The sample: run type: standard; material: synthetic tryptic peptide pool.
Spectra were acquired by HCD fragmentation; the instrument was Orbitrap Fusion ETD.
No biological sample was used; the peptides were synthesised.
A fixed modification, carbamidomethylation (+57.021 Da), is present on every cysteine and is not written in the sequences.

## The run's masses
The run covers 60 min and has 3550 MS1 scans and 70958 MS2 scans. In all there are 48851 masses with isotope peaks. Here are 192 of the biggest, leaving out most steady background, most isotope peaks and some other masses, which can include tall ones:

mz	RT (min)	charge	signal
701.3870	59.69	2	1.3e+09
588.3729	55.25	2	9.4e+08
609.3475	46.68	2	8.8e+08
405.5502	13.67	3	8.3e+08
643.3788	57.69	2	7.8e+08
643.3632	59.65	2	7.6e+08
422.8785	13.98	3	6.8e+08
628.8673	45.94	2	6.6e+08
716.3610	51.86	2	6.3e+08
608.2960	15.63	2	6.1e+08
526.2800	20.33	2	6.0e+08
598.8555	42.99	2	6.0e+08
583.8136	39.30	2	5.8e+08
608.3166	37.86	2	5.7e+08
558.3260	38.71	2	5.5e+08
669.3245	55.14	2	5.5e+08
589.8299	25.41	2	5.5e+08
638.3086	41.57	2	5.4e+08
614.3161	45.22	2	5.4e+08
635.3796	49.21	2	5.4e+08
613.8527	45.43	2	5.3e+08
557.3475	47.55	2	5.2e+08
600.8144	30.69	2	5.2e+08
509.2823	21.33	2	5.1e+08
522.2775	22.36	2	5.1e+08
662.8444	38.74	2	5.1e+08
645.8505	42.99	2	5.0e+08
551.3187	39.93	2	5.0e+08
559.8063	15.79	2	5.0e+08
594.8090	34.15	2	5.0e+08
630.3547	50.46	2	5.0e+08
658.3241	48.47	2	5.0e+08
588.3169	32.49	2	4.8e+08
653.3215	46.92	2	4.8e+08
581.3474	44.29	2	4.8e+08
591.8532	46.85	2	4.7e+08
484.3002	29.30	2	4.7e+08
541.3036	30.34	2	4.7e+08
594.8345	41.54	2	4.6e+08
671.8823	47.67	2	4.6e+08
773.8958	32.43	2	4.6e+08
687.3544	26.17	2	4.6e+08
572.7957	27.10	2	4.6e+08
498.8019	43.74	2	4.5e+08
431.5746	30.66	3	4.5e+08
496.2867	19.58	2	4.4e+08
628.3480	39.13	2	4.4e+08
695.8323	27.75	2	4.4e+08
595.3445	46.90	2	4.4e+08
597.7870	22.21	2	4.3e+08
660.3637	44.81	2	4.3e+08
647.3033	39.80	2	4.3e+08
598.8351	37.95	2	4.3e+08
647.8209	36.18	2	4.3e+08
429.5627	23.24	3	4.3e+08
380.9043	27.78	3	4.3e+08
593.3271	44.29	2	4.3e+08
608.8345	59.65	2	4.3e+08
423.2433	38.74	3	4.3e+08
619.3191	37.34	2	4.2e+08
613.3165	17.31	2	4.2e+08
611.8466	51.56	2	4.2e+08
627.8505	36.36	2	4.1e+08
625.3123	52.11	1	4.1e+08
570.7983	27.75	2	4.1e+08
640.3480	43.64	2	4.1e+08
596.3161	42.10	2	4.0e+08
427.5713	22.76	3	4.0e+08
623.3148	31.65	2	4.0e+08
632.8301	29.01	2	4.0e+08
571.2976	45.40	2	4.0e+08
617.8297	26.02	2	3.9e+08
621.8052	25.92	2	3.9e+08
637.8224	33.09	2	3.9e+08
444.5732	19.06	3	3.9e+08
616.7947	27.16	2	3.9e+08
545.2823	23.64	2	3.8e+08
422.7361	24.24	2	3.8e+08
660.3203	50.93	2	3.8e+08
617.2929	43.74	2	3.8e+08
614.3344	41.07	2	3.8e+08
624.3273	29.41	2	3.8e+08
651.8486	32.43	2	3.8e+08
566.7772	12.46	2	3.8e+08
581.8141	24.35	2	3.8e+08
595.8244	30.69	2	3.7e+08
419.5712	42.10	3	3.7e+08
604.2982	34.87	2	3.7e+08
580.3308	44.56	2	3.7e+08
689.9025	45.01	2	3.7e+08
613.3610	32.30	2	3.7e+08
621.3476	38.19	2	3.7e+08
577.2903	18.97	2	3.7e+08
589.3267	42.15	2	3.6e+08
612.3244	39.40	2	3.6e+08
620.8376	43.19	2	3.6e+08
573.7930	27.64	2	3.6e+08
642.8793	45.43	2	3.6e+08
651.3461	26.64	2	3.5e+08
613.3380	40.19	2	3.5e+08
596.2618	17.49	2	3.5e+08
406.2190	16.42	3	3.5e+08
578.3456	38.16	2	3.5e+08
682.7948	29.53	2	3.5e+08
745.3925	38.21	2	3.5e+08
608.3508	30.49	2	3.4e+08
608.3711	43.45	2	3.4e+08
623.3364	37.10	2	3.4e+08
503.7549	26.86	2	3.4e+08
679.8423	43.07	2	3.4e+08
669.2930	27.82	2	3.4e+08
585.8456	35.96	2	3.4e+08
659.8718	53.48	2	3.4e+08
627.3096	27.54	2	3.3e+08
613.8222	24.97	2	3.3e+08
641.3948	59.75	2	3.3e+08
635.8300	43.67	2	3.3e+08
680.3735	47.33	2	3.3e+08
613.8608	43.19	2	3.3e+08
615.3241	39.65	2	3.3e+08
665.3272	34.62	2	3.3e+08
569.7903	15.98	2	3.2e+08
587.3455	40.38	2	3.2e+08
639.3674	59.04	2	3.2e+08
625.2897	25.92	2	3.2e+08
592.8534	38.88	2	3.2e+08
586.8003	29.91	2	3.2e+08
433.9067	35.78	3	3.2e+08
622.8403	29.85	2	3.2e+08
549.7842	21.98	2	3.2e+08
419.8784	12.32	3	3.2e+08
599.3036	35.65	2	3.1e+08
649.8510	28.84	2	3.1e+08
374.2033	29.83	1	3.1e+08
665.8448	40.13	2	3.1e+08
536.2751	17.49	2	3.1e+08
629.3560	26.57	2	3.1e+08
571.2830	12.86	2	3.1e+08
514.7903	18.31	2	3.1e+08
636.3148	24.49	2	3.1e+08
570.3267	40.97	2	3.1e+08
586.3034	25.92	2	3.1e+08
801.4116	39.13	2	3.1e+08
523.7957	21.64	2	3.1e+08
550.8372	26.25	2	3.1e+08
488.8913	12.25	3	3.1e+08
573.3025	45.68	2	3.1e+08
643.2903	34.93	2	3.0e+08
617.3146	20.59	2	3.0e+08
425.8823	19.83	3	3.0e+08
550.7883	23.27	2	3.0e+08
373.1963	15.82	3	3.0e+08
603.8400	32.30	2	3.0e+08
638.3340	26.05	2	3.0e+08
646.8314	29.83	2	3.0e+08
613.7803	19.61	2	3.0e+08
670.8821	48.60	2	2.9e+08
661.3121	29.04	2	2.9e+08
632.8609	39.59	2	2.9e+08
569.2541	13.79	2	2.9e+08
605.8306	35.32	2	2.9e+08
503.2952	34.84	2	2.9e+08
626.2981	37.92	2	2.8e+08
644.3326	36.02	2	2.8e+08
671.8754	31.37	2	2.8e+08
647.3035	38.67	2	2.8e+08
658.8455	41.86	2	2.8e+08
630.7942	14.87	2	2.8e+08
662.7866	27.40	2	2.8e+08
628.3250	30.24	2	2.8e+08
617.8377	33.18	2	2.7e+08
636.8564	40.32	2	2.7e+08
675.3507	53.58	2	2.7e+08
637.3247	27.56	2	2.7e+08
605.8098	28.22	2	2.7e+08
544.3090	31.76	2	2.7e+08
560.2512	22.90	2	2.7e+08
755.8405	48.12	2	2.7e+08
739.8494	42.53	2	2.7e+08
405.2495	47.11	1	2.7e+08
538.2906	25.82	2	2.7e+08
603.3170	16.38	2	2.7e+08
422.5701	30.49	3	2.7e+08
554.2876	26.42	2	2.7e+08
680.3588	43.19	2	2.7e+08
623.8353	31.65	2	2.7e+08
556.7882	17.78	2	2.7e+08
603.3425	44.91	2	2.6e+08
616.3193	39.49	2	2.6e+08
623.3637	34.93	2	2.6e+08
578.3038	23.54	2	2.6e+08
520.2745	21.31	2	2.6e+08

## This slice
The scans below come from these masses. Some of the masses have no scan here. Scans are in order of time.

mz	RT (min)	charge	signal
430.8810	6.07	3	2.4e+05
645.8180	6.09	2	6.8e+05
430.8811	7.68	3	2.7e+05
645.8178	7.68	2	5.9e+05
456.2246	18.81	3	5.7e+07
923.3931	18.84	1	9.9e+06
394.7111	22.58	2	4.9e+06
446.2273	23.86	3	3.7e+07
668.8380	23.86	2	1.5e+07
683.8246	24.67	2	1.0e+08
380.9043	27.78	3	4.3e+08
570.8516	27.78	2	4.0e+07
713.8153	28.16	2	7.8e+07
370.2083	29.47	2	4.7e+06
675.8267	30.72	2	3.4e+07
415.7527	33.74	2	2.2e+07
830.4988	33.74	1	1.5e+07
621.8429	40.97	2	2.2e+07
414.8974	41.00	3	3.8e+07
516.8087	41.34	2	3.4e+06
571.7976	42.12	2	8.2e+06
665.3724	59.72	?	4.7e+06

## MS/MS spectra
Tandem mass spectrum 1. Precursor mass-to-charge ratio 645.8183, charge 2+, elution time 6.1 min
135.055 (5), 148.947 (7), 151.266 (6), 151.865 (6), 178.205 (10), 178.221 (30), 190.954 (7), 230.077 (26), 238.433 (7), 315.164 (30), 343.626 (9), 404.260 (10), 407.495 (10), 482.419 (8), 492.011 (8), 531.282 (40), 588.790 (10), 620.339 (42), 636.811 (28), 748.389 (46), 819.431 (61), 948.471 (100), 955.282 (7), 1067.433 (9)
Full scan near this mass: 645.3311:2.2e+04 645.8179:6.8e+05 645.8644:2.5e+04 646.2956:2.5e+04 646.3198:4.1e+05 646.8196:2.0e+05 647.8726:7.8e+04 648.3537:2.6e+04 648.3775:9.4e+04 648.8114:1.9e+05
Top candidate: GGDIEAQSERTK
Posterior probability: 99%
Assigned peaks:
mz,ion
404.26,y(3)+
620.34,y(5)+
748.39,y(6)+
819.43,y(7)+
948.47,y(8)+
531.28,y(9)++
588.79,y(10)++
230.08,b(3)+
636.81,prec-H2O++

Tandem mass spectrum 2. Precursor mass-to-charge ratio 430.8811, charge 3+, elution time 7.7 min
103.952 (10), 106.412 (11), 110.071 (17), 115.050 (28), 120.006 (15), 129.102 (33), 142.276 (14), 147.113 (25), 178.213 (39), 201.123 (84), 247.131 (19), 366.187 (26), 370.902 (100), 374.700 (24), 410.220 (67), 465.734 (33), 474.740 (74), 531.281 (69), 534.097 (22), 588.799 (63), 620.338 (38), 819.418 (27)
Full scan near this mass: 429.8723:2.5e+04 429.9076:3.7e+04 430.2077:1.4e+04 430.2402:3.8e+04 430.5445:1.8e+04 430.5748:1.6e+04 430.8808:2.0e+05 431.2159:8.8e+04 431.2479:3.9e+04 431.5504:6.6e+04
The same neutral mass as scan 1, in a different charge state, but 2 min later. The peaks in common include that scan's y(5)+, y(7)+, y(9)++ and y(10)++.
Top candidate: GGDIEAQSERTK
Posterior probability: 99%
Assigned peaks:
mz,ion
147.11,y(1)+
620.34,y(5)+
374.70,y(6)++
819.42,y(7)+
410.22,y(7)++
474.74,y(8)++
531.28,y(9)++
588.80,y(10)++
115.05,b(2)+
129.10,y(1)-H2O+
366.19,y(6)-NH3++
465.73,y(8)-H2O++

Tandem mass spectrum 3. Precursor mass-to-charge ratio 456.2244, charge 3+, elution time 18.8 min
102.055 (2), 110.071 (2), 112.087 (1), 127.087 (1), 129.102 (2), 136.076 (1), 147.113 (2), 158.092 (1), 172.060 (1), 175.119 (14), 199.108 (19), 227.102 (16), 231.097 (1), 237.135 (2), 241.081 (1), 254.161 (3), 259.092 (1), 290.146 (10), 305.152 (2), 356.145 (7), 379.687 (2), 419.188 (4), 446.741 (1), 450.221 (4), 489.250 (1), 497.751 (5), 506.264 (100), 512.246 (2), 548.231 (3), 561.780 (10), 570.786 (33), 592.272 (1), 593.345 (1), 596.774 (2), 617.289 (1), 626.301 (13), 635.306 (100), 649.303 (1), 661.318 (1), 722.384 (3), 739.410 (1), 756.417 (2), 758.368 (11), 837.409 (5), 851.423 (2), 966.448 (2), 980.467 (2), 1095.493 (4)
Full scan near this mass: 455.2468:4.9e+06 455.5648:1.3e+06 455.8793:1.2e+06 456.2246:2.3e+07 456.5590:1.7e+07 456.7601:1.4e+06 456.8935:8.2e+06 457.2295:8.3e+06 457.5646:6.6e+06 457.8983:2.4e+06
Top candidate: PEEPRPLEEDR
Posterior probability: 99%
Assigned peaks:
mz,ion
175.12,y(1)+
290.15,y(2)+
419.19,y(3)+
548.23,y(4)+
661.32,y(5)+
758.37,y(6)+
379.69,y(6)++
506.26,y(8)++
570.79,y(9)++
635.31,y(10)++
227.10,b(2)+
356.15,b(3)+
305.15,b(5)++
596.77,b(10)++
158.09,y(1)-NH3+
497.75,y(8)-NH3++
561.78,y(9)-H2O++
626.30,y(10)-H2O++
592.27,b(5)-NH3+
199.11,a(2)+
450.22,prec-H2O+++
231.10,int. EE-CO
241.08,int. EE-H2O
254.16,int. PR
259.09,int. EE
512.25,int. EEPR
593.35,int. PRPLE
722.38,int. PRPLEE
102.06,imm. E
112.09,imm. R-NH3

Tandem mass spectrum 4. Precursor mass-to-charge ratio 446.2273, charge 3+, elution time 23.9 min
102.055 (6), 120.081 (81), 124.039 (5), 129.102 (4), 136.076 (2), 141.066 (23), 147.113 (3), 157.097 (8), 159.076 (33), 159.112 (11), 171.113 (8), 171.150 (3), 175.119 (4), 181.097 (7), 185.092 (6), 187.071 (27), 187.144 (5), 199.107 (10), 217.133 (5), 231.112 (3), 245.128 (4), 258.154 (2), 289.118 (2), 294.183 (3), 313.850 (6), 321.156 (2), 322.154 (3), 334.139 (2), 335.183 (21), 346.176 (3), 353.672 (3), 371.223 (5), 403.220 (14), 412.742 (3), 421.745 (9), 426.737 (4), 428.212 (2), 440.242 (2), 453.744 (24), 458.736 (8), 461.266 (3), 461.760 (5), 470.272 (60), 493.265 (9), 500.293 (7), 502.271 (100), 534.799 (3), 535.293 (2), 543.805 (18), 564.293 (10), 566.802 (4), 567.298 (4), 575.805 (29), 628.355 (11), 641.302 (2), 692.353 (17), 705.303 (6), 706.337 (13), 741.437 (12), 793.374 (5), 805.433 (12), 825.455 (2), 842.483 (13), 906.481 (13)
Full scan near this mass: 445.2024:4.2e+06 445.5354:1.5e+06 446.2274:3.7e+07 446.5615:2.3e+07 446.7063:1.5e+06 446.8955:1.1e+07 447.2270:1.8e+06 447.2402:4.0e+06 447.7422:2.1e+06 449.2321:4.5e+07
Top candidate: GEFPTLQNKM(+15.99)R
Posterior probability: 99%
Assigned peaks:
mz,ion
175.12,y(1)+
322.15,y(2)+
564.29,y(4)+
692.35,y(5)+
805.43,y(6)+
403.22,y(6)++
906.48,y(7)+
453.74,y(7)++
502.27,y(8)++
335.18,y(8)+++
575.81,y(9)++
187.07,b(2)+
334.14,b(3)+
258.15,y(2)-CH4SO+
500.29,y(4)-CH4SO+
628.36,y(5)-CH4SO+
741.44,y(6)-CH4SO+
371.22,y(6)-CH4SO++
842.48,y(7)-CH4SO+
421.75,y(7)-CH4SO++
470.27,y(8)-CH4SO++
493.27,y(8)-H2O++
543.81,y(9)-CH4SO++
566.80,y(9)-H2O++
159.08,a(2)+
171.11,int. PT-CO
181.10,int. PT-H2O
199.11,int. PT
217.13,int. FP-CO
245.13,int. FP
346.18,int. FPT
102.06,imm. E
120.08,imm. F
567.30,y(9)-H2O++ M+1

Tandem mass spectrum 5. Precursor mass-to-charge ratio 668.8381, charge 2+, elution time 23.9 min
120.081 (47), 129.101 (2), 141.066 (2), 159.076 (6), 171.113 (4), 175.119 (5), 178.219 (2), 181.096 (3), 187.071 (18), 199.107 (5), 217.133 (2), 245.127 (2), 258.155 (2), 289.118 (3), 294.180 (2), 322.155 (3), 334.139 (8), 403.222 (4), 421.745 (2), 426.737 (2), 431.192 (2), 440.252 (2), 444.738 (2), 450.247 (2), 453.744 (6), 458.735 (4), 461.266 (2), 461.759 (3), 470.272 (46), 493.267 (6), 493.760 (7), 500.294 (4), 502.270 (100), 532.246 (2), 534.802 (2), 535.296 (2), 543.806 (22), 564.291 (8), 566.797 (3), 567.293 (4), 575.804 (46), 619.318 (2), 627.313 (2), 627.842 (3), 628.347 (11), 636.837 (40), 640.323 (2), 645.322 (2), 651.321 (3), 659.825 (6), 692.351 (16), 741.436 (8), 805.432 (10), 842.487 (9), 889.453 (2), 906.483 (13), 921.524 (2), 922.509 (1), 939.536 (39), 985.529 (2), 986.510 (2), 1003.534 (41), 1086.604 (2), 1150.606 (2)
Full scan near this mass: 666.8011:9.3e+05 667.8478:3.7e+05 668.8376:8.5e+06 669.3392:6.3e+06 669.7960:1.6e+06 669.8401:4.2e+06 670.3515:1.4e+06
The same neutral mass as scan 4, in a different charge state and at about the same time. Recurring here: scan 4's y(4)+, y(5)+, y(6)+, y(6)++, y(7)+, y(7)++, y(8)++ and y(9)++.
Top candidate: GEFPTLQNKM(+15.99)R
Posterior probability: 99%
Assigned peaks:
mz,ion
175.12,y(1)+
322.16,y(2)+
450.25,y(3)+
564.29,y(4)+
692.35,y(5)+
805.43,y(6)+
403.22,y(6)++
906.48,y(7)+
453.74,y(7)++
1003.53,y(8)+
502.27,y(8)++
1150.61,y(9)+
575.80,y(9)++
640.32,y(10)++
187.07,b(2)+
334.14,b(3)+
431.19,b(4)+
532.25,b(5)+
645.32,b(6)+
258.16,y(2)-CH4SO+
500.29,y(4)-CH4SO+
628.35,y(5)-CH4SO+
741.44,y(6)-CH4SO+
842.49,y(7)-CH4SO+
889.45,y(7)-NH3+
421.75,y(7)-CH4SO++
444.74,y(7)-H2O++
939.54,y(8)-CH4SO+
985.53,y(8)-H2O+
986.51,y(8)-NH3+
470.27,y(8)-CH4SO++
493.27,y(8)-H2O++
493.76,y(8)-NH3++
1086.60,y(9)-CH4SO+
543.81,y(9)-CH4SO++
566.80,y(9)-H2O++
567.29,y(9)-NH3++
627.31,b(6)-H2O+
159.08,a(2)+
636.84,prec-CH4SO++
659.83,prec-H2O++
171.11,int. PT-CO
181.10,int. PT-H2O
199.11,int. PT
217.13,int. FP-CO
245.13,int. FP
440.25,int. PTLQ
120.08,imm. F

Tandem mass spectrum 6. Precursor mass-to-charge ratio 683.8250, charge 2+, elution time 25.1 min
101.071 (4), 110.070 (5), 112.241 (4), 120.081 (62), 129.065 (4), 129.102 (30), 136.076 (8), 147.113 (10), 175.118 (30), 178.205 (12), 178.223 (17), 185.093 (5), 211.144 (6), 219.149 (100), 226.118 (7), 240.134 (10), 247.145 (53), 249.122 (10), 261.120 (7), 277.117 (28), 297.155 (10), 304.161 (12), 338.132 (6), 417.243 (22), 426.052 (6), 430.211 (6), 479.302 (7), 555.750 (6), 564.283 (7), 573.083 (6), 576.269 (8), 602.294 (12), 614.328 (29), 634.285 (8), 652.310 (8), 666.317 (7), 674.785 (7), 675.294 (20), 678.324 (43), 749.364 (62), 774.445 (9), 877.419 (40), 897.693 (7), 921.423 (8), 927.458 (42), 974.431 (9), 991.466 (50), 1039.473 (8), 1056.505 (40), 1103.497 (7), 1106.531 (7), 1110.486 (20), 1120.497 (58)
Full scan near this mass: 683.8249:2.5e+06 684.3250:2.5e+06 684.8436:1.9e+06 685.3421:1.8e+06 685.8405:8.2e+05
Top candidate: VFENQANM(+15.99)LER
Posterior probability: 99%
Assigned peaks:
mz,ion
175.12,y(1)+
304.16,y(2)+
417.24,y(3)+
564.28,y(4)+
678.32,y(5)+
749.36,y(6)+
877.42,y(7)+
991.47,y(8)+
1120.50,y(9)+
634.29,y(10)++
247.15,b(2)+
614.33,y(5)-CH4SO+
430.21,y(7)-H2O++
927.46,y(8)-CH4SO+
974.43,y(8)-NH3+
1056.51,y(9)-CH4SO+
1103.50,y(9)-NH3+
602.29,y(10)-CH4SO++
219.15,a(2)+
675.29,prec-NH3++
249.12,int. FE-CO
277.12,int. FE
101.07,imm. Q
120.08,imm. F

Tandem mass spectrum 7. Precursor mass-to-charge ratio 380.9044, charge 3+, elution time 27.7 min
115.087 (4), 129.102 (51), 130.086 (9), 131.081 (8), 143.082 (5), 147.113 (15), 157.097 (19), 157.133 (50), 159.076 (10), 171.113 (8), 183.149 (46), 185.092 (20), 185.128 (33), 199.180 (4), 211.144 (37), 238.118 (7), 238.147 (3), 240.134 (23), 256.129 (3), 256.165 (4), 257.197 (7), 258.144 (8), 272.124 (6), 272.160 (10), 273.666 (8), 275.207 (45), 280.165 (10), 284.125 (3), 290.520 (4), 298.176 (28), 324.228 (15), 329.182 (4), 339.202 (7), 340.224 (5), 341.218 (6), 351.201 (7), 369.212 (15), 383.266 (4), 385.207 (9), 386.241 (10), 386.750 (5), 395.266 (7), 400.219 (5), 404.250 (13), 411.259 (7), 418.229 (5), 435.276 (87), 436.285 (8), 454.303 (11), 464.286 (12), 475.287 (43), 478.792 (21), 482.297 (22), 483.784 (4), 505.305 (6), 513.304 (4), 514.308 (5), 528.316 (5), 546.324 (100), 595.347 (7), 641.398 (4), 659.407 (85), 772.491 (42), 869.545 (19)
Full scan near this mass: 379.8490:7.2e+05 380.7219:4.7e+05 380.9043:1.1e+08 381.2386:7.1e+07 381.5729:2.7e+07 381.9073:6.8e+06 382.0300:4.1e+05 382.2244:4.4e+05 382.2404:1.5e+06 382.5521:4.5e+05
Top candidate: LASPLLAAEKK
Posterior probability: 99%
Assigned peaks:
mz,ion
147.11,y(1)+
275.21,y(2)+
404.25,y(3)+
475.29,y(4)+
238.15,y(4)++
546.32,y(5)+
273.67,y(5)++
659.41,y(6)+
772.49,y(7)+
386.75,y(7)++
869.55,y(8)+
435.28,y(8)++
290.52,y(8)+++
478.79,y(9)++
514.31,y(10)++
185.13,b(2)+
272.16,b(3)+
369.21,b(4)+
482.30,b(5)+
129.10,y(1)-H2O+
130.09,y(1)-NH3+
257.20,y(2)-H2O+
386.24,y(3)-H2O+
528.32,y(5)-H2O+
641.40,y(6)-H2O+
505.31,y(10)-H2O++
351.20,b(4)-H2O+
464.29,b(5)-H2O+
157.13,a(2)+
341.22,a(4)+
454.30,a(5)+
115.09,int. AA-CO
131.08,int. AS-CO
143.08,int. AA
157.10,int. SP-CO
159.08,int. AS
183.15,int. PL-CO
185.09,int. SP
211.14,int. PL
238.12,int. ASP-H2O
240.13,int. EK-H2O
256.13,int. ASP
256.17,int. LAA
258.14,int. EK
272.12,int. AAE
280.17,int. SPL-H2O
298.18,int. SPL
324.23,int. PLL
329.18,int. AEK
385.21,int. LAAE
395.27,int. PLLA
400.22,int. AAEK
411.26,int. SPLL
595.35,int. PLLAAE

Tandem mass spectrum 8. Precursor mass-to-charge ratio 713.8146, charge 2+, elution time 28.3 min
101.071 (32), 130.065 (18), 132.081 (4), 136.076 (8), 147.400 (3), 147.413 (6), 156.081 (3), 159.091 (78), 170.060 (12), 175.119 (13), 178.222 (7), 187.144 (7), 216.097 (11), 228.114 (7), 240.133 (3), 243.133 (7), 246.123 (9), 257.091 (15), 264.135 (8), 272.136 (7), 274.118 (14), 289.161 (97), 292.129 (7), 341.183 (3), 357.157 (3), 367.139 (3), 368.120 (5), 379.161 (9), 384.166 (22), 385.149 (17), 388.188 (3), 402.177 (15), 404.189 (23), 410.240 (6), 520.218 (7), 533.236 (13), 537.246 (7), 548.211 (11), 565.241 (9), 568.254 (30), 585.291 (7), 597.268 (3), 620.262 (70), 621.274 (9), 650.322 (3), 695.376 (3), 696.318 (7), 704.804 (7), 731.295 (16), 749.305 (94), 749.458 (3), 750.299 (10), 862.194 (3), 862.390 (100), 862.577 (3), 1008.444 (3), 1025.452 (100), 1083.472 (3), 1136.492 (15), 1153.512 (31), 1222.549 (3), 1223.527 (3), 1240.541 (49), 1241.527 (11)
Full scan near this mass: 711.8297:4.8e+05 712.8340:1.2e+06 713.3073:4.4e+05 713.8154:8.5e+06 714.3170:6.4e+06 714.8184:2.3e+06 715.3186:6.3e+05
Top candidate: WSQYLESEDNR
Posterior probability: 99%
Assigned peaks:
mz,ion
175.12,y(1)+
289.16,y(2)+
404.19,y(3)+
533.24,y(4)+
620.26,y(5)+
749.31,y(6)+
862.39,y(7)+
1025.45,y(8)+
1153.51,y(9)+
1240.54,y(10)+
274.12,b(2)+
402.18,b(3)+
565.24,b(4)+
272.14,y(2)-NH3+
731.30,y(6)-H2O+
1136.49,y(9)-NH3+
568.25,y(9)-H2O++
1223.53,y(10)-NH3+
384.17,b(3)-H2O+
385.15,b(3)-NH3+
548.21,b(4)-NH3+
246.12,a(2)+
537.25,a(4)+
704.80,prec-H2O++
216.10,int. SQ
243.13,int. LE
264.14,int. QY-CO
292.13,int. QY
379.16,int. SQY
101.07,imm. Q
136.08,imm. Y
159.09,imm. W
621.27,y(5)+ M+1
750.30,y(6)+ M+1
1241.53,y(10)+ M+1

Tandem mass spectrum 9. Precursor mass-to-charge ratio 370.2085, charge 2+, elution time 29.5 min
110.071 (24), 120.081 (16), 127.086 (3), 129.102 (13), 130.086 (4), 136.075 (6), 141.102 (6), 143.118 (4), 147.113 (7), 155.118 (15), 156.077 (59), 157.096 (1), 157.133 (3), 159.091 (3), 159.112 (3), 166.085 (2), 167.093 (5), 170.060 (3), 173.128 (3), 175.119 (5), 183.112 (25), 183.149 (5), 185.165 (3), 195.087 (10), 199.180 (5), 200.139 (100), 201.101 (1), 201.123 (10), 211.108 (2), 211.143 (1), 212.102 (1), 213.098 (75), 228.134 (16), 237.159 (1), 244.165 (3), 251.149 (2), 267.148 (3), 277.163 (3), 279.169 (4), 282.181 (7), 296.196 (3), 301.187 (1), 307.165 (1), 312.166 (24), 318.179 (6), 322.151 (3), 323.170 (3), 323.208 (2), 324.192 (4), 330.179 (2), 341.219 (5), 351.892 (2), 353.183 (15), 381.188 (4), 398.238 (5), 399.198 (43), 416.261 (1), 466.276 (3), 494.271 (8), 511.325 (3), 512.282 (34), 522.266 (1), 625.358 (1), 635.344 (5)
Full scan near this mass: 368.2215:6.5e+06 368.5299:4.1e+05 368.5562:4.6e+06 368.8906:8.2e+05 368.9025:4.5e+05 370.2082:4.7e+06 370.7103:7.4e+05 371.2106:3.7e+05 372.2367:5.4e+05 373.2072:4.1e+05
Top candidate: NLLSVGH
Posterior probability: 99%
Assigned peaks:
mz,ion
156.08,y(1)+
213.10,y(2)+
312.17,y(3)+
399.20,y(4)+
512.28,y(5)+
228.13,b(2)+
341.22,b(3)+
195.09,y(2)-H2O+
381.19,y(4)-H2O+
494.27,y(5)-H2O+
211.11,b(2)-NH3+
323.21,b(3)-H2O+
324.19,b(3)-NH3+
200.14,a(2)+
129.10,int. VG-CO
157.10,int. VG
173.13,int. LS-CO
183.11,int. LS-H2O
201.12,int. LS
110.07,imm. H

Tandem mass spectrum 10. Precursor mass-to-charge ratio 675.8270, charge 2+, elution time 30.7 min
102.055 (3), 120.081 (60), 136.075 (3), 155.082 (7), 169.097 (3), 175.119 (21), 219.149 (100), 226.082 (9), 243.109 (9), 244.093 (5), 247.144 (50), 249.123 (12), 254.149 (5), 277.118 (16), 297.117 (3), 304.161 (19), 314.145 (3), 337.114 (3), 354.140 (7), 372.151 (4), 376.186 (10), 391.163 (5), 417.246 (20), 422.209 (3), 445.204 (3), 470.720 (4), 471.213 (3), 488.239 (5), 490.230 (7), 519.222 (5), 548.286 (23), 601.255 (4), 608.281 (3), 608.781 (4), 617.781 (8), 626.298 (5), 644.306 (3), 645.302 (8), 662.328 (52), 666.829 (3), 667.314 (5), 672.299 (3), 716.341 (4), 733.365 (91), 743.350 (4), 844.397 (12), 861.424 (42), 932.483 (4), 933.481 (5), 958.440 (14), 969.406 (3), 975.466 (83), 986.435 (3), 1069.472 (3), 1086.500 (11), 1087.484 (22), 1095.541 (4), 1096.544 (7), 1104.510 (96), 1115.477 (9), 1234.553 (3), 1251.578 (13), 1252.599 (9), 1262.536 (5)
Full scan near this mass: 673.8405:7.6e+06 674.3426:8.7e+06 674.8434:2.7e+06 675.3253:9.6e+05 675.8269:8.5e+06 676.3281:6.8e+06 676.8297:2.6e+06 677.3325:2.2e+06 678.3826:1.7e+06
Relative to scan 6, this peptide measures about 16.00 Da lighter. The peaks in common include scan 6's b(2)+, y(1)+, y(2)+ and y(3)+. Shifted by that mass: that scan's y(4)+ to 548.29, y(5)+ to 662.33, y(6)+ to 733.37, y(7)+ to 861.42, y(8)+ to 975.47.
Top candidate: VFENQANMLER
Posterior probability: 99%
Assigned peaks:
mz,ion
175.12,y(1)+
304.16,y(2)+
417.25,y(3)+
548.29,y(4)+
662.33,y(5)+
733.37,y(6)+
861.42,y(7)+
975.47,y(8)+
488.24,y(8)++
1104.51,y(9)+
1251.58,y(10)+
626.30,y(10)++
247.14,b(2)+
376.19,b(3)+
490.23,b(4)+
645.30,y(5)-NH3+
716.34,y(6)-NH3+
844.40,y(7)-NH3+
422.21,y(7)-H2O++
958.44,y(8)-NH3+
1086.50,y(9)-H2O+
1087.48,y(9)-NH3+
1234.55,y(10)-NH3+
617.78,y(10)-NH3++
601.26,b(5)-NH3+
672.30,b(6)-NH3+
219.15,a(2)+
667.31,prec-NH3++
226.08,int. EN-H2O
243.11,int. NQ
244.09,int. EN
249.12,int. FE-CO
277.12,int. FE
314.15,int. NQA
354.14,int. ENQ-H2O
372.15,int. ENQ
391.16,int. FEN
519.22,int. FENQ
102.06,imm. E
120.08,imm. F
1252.60,y(10)+ M+1

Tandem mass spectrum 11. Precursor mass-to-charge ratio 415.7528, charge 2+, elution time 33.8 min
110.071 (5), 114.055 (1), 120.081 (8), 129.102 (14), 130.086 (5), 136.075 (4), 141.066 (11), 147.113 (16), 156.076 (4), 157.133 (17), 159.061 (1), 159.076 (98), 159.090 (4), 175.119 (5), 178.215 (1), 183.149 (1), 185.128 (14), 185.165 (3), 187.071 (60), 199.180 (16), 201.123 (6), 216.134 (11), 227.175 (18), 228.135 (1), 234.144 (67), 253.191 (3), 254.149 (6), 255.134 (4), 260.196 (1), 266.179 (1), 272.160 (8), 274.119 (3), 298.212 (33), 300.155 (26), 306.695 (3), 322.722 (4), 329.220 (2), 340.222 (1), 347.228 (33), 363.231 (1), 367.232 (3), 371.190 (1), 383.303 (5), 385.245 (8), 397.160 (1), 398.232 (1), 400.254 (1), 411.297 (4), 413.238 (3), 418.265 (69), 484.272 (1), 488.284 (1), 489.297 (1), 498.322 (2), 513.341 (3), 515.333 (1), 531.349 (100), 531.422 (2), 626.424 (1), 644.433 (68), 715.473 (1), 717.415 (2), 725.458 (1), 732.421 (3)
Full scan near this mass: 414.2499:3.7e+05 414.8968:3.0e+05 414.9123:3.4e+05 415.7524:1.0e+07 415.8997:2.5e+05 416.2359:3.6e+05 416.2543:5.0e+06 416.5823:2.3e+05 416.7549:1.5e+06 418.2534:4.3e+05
Top candidate: EAVIALSK
Posterior probability: 99%
Assigned peaks:
mz,ion
147.11,y(1)+
234.14,y(2)+
347.23,y(3)+
418.27,y(4)+
531.35,y(5)+
266.18,y(5)++
300.16,b(3)+
413.24,b(4)+
484.27,b(5)+
129.10,y(1)-H2O+
130.09,y(1)-NH3+
216.13,y(2)-H2O+
329.22,y(3)-H2O+
400.25,y(4)-H2O+
201.12,y(4)-NH3++
513.34,y(5)-H2O+
272.16,a(3)+
385.25,a(4)+
157.13,int. IA-CO
185.13,int. IA
298.21,int. IAL

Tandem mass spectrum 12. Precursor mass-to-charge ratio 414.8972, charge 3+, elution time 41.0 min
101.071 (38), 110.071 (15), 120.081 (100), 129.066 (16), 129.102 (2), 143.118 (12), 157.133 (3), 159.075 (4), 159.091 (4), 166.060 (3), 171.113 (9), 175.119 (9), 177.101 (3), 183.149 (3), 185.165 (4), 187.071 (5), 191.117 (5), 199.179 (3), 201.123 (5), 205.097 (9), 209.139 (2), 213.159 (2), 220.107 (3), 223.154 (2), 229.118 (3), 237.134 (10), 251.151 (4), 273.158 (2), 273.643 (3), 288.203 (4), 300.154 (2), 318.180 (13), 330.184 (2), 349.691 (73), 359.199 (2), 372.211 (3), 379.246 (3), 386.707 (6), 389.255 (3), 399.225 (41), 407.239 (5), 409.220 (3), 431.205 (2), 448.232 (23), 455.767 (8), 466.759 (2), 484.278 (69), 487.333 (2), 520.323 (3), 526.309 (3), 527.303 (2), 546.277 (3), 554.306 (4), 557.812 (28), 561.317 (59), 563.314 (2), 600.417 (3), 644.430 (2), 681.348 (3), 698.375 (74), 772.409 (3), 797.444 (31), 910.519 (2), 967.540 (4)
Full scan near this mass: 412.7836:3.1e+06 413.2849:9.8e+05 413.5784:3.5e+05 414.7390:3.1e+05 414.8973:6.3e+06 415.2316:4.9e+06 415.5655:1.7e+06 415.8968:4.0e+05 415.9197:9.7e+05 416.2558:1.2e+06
Top candidate: GAFGIVHLCLR
Posterior probability: 99%
Assigned peaks:
mz,ion
175.12,y(1)+
288.20,y(2)+
448.23,y(3)+
561.32,y(4)+
698.38,y(5)+
349.69,y(5)++
797.44,y(6)+
399.23,y(6)++
455.77,y(7)++
967.54,y(8)+
484.28,y(8)++
557.81,y(9)++
372.21,y(9)+++
129.07,b(2)+
431.21,y(3)-NH3+
681.35,y(5)-NH3+
101.07,a(2)+
409.22,prec-NH3+++
143.12,int. GI-CO
171.11,int. GI
177.10,int. FG-CO
185.17,int. IV-CO
205.10,int. FG
209.14,int. VH-CO
213.16,int. IV
223.15,int. HL-CO
237.13,int. VH
251.15,int. HL
318.18,int. FGI
407.24,int. GIVH
110.07,imm. H
120.08,imm. F

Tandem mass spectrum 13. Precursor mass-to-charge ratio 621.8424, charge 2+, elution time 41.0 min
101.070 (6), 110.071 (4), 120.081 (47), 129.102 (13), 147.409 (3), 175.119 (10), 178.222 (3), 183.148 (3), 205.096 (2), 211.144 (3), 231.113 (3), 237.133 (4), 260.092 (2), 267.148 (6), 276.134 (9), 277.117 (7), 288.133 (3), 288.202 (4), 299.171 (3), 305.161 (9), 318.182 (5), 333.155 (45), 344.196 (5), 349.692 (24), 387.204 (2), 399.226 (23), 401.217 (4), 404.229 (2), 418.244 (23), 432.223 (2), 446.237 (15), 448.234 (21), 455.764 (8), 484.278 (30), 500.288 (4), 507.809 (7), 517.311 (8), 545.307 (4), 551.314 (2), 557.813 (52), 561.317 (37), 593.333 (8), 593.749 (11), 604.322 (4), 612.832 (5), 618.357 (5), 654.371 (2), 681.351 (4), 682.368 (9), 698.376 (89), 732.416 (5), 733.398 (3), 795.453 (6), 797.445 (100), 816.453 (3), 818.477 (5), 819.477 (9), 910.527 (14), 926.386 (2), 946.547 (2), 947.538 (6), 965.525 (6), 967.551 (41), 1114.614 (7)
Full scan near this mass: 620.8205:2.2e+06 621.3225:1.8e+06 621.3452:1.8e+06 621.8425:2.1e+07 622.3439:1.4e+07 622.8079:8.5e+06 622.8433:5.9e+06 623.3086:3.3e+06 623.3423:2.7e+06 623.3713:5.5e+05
The same neutral mass as scan 12, at another charge and at about the same time. Recurring here: that scan's y(5)+, y(5)++, y(6)+, y(6)++, y(7)++, y(8)+, y(8)++ and y(9)++.
Top candidate: GAFGIVHLCLR
Posterior probability: 99%
Assigned peaks:
mz,ion
175.12,y(1)+
288.20,y(2)+
448.23,y(3)+
561.32,y(4)+
698.38,y(5)+
349.69,y(5)++
797.45,y(6)+
399.23,y(6)++
910.53,y(7)+
455.76,y(7)++
967.55,y(8)+
484.28,y(8)++
1114.61,y(9)+
557.81,y(9)++
593.33,y(10)++
276.13,b(3)+
333.16,b(4)+
446.24,b(5)+
545.31,b(6)+
682.37,b(7)+
795.45,b(8)+
681.35,y(5)-NH3+
101.07,a(2)+
305.16,a(4)+
418.24,a(5)+
517.31,a(6)+
654.37,a(7)+
612.83,prec-H2O++
205.10,int. FG
237.13,int. VH
318.18,int. FGI
387.20,int. LCL
110.07,imm. H
120.08,imm. F

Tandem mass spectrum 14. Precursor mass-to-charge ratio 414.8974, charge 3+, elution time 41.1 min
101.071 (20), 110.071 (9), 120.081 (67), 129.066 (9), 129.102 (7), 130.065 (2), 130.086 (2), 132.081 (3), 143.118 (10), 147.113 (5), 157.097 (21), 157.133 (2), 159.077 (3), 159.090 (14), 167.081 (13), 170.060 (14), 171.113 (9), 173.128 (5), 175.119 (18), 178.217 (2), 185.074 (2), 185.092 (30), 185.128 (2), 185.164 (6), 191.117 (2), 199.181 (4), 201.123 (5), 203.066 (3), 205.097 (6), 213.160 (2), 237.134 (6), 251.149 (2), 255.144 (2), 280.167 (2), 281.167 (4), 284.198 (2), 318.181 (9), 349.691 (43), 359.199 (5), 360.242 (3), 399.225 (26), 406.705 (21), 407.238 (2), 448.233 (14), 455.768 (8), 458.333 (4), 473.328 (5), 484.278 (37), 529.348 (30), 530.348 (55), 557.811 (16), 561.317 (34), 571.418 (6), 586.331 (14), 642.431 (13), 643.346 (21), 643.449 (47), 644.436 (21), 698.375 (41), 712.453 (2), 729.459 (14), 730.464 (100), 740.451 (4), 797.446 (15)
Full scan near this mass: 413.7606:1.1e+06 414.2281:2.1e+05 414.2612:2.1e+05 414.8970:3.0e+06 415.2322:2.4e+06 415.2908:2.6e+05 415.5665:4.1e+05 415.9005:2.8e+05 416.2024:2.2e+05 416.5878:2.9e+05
The same neutral mass as scan 13, in a different charge state and at about the same time. Shared peaks include that scan's y(4)+, y(5)+, y(5)++, y(6)+, y(6)++, y(7)++, y(8)++ and y(9)++.
Top candidate: GAFGIVHLCLR
Posterior probability: 99%
Assigned peaks:
mz,ion
175.12,y(1)+
448.23,y(3)+
561.32,y(4)+
698.38,y(5)+
349.69,y(5)++
797.45,y(6)+
399.23,y(6)++
455.77,y(7)++
484.28,y(8)++
557.81,y(9)++
129.07,b(2)+
101.07,a(2)+
318.18,int. FGI
407.24,int. GIVH
110.07,imm. H
120.08,imm. F

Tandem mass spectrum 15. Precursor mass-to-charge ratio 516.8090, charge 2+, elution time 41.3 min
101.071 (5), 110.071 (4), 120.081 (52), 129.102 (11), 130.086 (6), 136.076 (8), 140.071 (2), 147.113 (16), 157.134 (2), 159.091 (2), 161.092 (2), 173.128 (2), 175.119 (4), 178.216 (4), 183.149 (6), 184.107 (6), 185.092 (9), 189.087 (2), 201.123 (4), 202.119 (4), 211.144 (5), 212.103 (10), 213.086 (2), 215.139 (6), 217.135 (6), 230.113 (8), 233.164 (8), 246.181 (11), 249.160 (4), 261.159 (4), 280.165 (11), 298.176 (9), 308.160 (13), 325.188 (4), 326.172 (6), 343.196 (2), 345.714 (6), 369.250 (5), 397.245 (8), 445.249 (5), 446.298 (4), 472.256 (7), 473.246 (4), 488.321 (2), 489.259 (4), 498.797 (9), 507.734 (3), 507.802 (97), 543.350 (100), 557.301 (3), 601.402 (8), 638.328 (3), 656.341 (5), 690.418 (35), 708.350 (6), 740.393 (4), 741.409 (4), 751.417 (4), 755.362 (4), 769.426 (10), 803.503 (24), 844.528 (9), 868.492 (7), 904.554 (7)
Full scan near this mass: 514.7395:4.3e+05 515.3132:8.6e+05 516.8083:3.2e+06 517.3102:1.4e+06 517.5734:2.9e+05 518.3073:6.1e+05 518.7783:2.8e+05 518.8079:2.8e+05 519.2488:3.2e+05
Top candidate: QTLFPSIVK
Posterior probability: 99%
Assigned peaks:
mz,ion
147.11,y(1)+
246.18,y(2)+
446.30,y(4)+
543.35,y(5)+
690.42,y(6)+
345.71,y(6)++
803.50,y(7)+
904.55,y(8)+
230.11,b(2)+
343.20,b(3)+
129.10,y(1)-H2O+
130.09,y(1)-NH3+
215.14,y(4)-NH3++
212.10,b(2)-H2O+
213.09,b(2)-NH3+
325.19,b(3)-H2O+
326.17,b(3)-NH3+
472.26,b(4)-H2O+
656.34,b(6)-H2O+
769.43,b(7)-H2O+
868.49,b(8)-H2O+
101.07,a(1)+
202.12,a(2)+
507.80,prec-H2O++
173.13,int. SI-CO
185.09,int. PS
201.12,int. SI
233.16,int. LF-CO
261.16,int. LF
280.17,int. PSI-H2O
298.18,int. PSI
397.25,int. PSIV
445.25,int. LFPS
120.08,imm. F

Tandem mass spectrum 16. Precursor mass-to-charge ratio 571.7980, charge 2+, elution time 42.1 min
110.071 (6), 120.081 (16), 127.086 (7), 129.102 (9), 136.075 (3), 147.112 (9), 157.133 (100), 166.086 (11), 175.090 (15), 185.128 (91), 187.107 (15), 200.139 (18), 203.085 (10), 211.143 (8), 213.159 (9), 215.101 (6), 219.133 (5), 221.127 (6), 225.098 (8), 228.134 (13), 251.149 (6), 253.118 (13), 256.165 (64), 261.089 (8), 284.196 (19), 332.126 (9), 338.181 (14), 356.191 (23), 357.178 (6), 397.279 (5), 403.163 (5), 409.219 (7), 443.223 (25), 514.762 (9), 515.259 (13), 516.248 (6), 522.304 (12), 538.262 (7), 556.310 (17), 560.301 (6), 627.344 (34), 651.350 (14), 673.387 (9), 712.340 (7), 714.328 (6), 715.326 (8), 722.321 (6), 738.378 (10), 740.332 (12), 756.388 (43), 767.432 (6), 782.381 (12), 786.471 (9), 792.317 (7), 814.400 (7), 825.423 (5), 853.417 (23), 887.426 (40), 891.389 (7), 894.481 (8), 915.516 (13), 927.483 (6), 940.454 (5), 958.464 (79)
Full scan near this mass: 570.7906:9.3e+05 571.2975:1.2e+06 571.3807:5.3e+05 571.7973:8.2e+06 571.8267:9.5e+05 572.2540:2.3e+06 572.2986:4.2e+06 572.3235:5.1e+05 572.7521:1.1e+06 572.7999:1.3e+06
Top candidate: ALAMEALSHLS
Posterior probability: 99%
Assigned peaks:
mz,ion
219.13,y(2)+
356.19,y(3)+
443.22,y(4)+
556.31,y(5)+
627.34,y(6)+
756.39,y(7)+
887.43,y(8)+
958.46,y(9)+
185.13,b(2)+
256.17,b(3)+
516.25,b(5)+
338.18,y(3)-H2O+
738.38,y(7)-H2O+
940.45,y(9)-H2O+
157.13,a(2)+
175.09,int. AM-CO
203.09,int. AM
225.10,int. SH
251.15,int. HL
261.09,int. ME
332.13,int. AME
403.16,int. AMEA
409.22,int. ALSH
110.07,imm. H

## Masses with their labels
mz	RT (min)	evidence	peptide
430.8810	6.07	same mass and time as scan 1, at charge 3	GGDIEAQSERTK
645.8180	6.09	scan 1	GGDIEAQSERTK
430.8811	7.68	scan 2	GGDIEAQSERTK
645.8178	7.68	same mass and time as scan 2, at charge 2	GGDIEAQSERTK
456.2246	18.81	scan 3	PEEPRPLEEDR
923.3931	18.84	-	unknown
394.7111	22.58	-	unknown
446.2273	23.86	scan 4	GEFPTLQNKM(+15.99)R
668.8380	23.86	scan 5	GEFPTLQNKM(+15.99)R
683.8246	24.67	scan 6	VFENQANM(+15.99)LER
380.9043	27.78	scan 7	LASPLLAAEKK
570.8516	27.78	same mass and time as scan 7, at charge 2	LASPLLAAEKK
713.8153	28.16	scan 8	WSQYLESEDNR
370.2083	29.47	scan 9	NLLSVGH
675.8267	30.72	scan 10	VFENQANMLER
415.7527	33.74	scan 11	EAVIALSK
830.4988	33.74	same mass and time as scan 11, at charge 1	EAVIALSK
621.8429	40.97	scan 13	GAFGIVHLCLR
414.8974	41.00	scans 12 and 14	GAFGIVHLCLR
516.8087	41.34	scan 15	QTLFPSIVK
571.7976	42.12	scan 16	ALAMEALSHLS
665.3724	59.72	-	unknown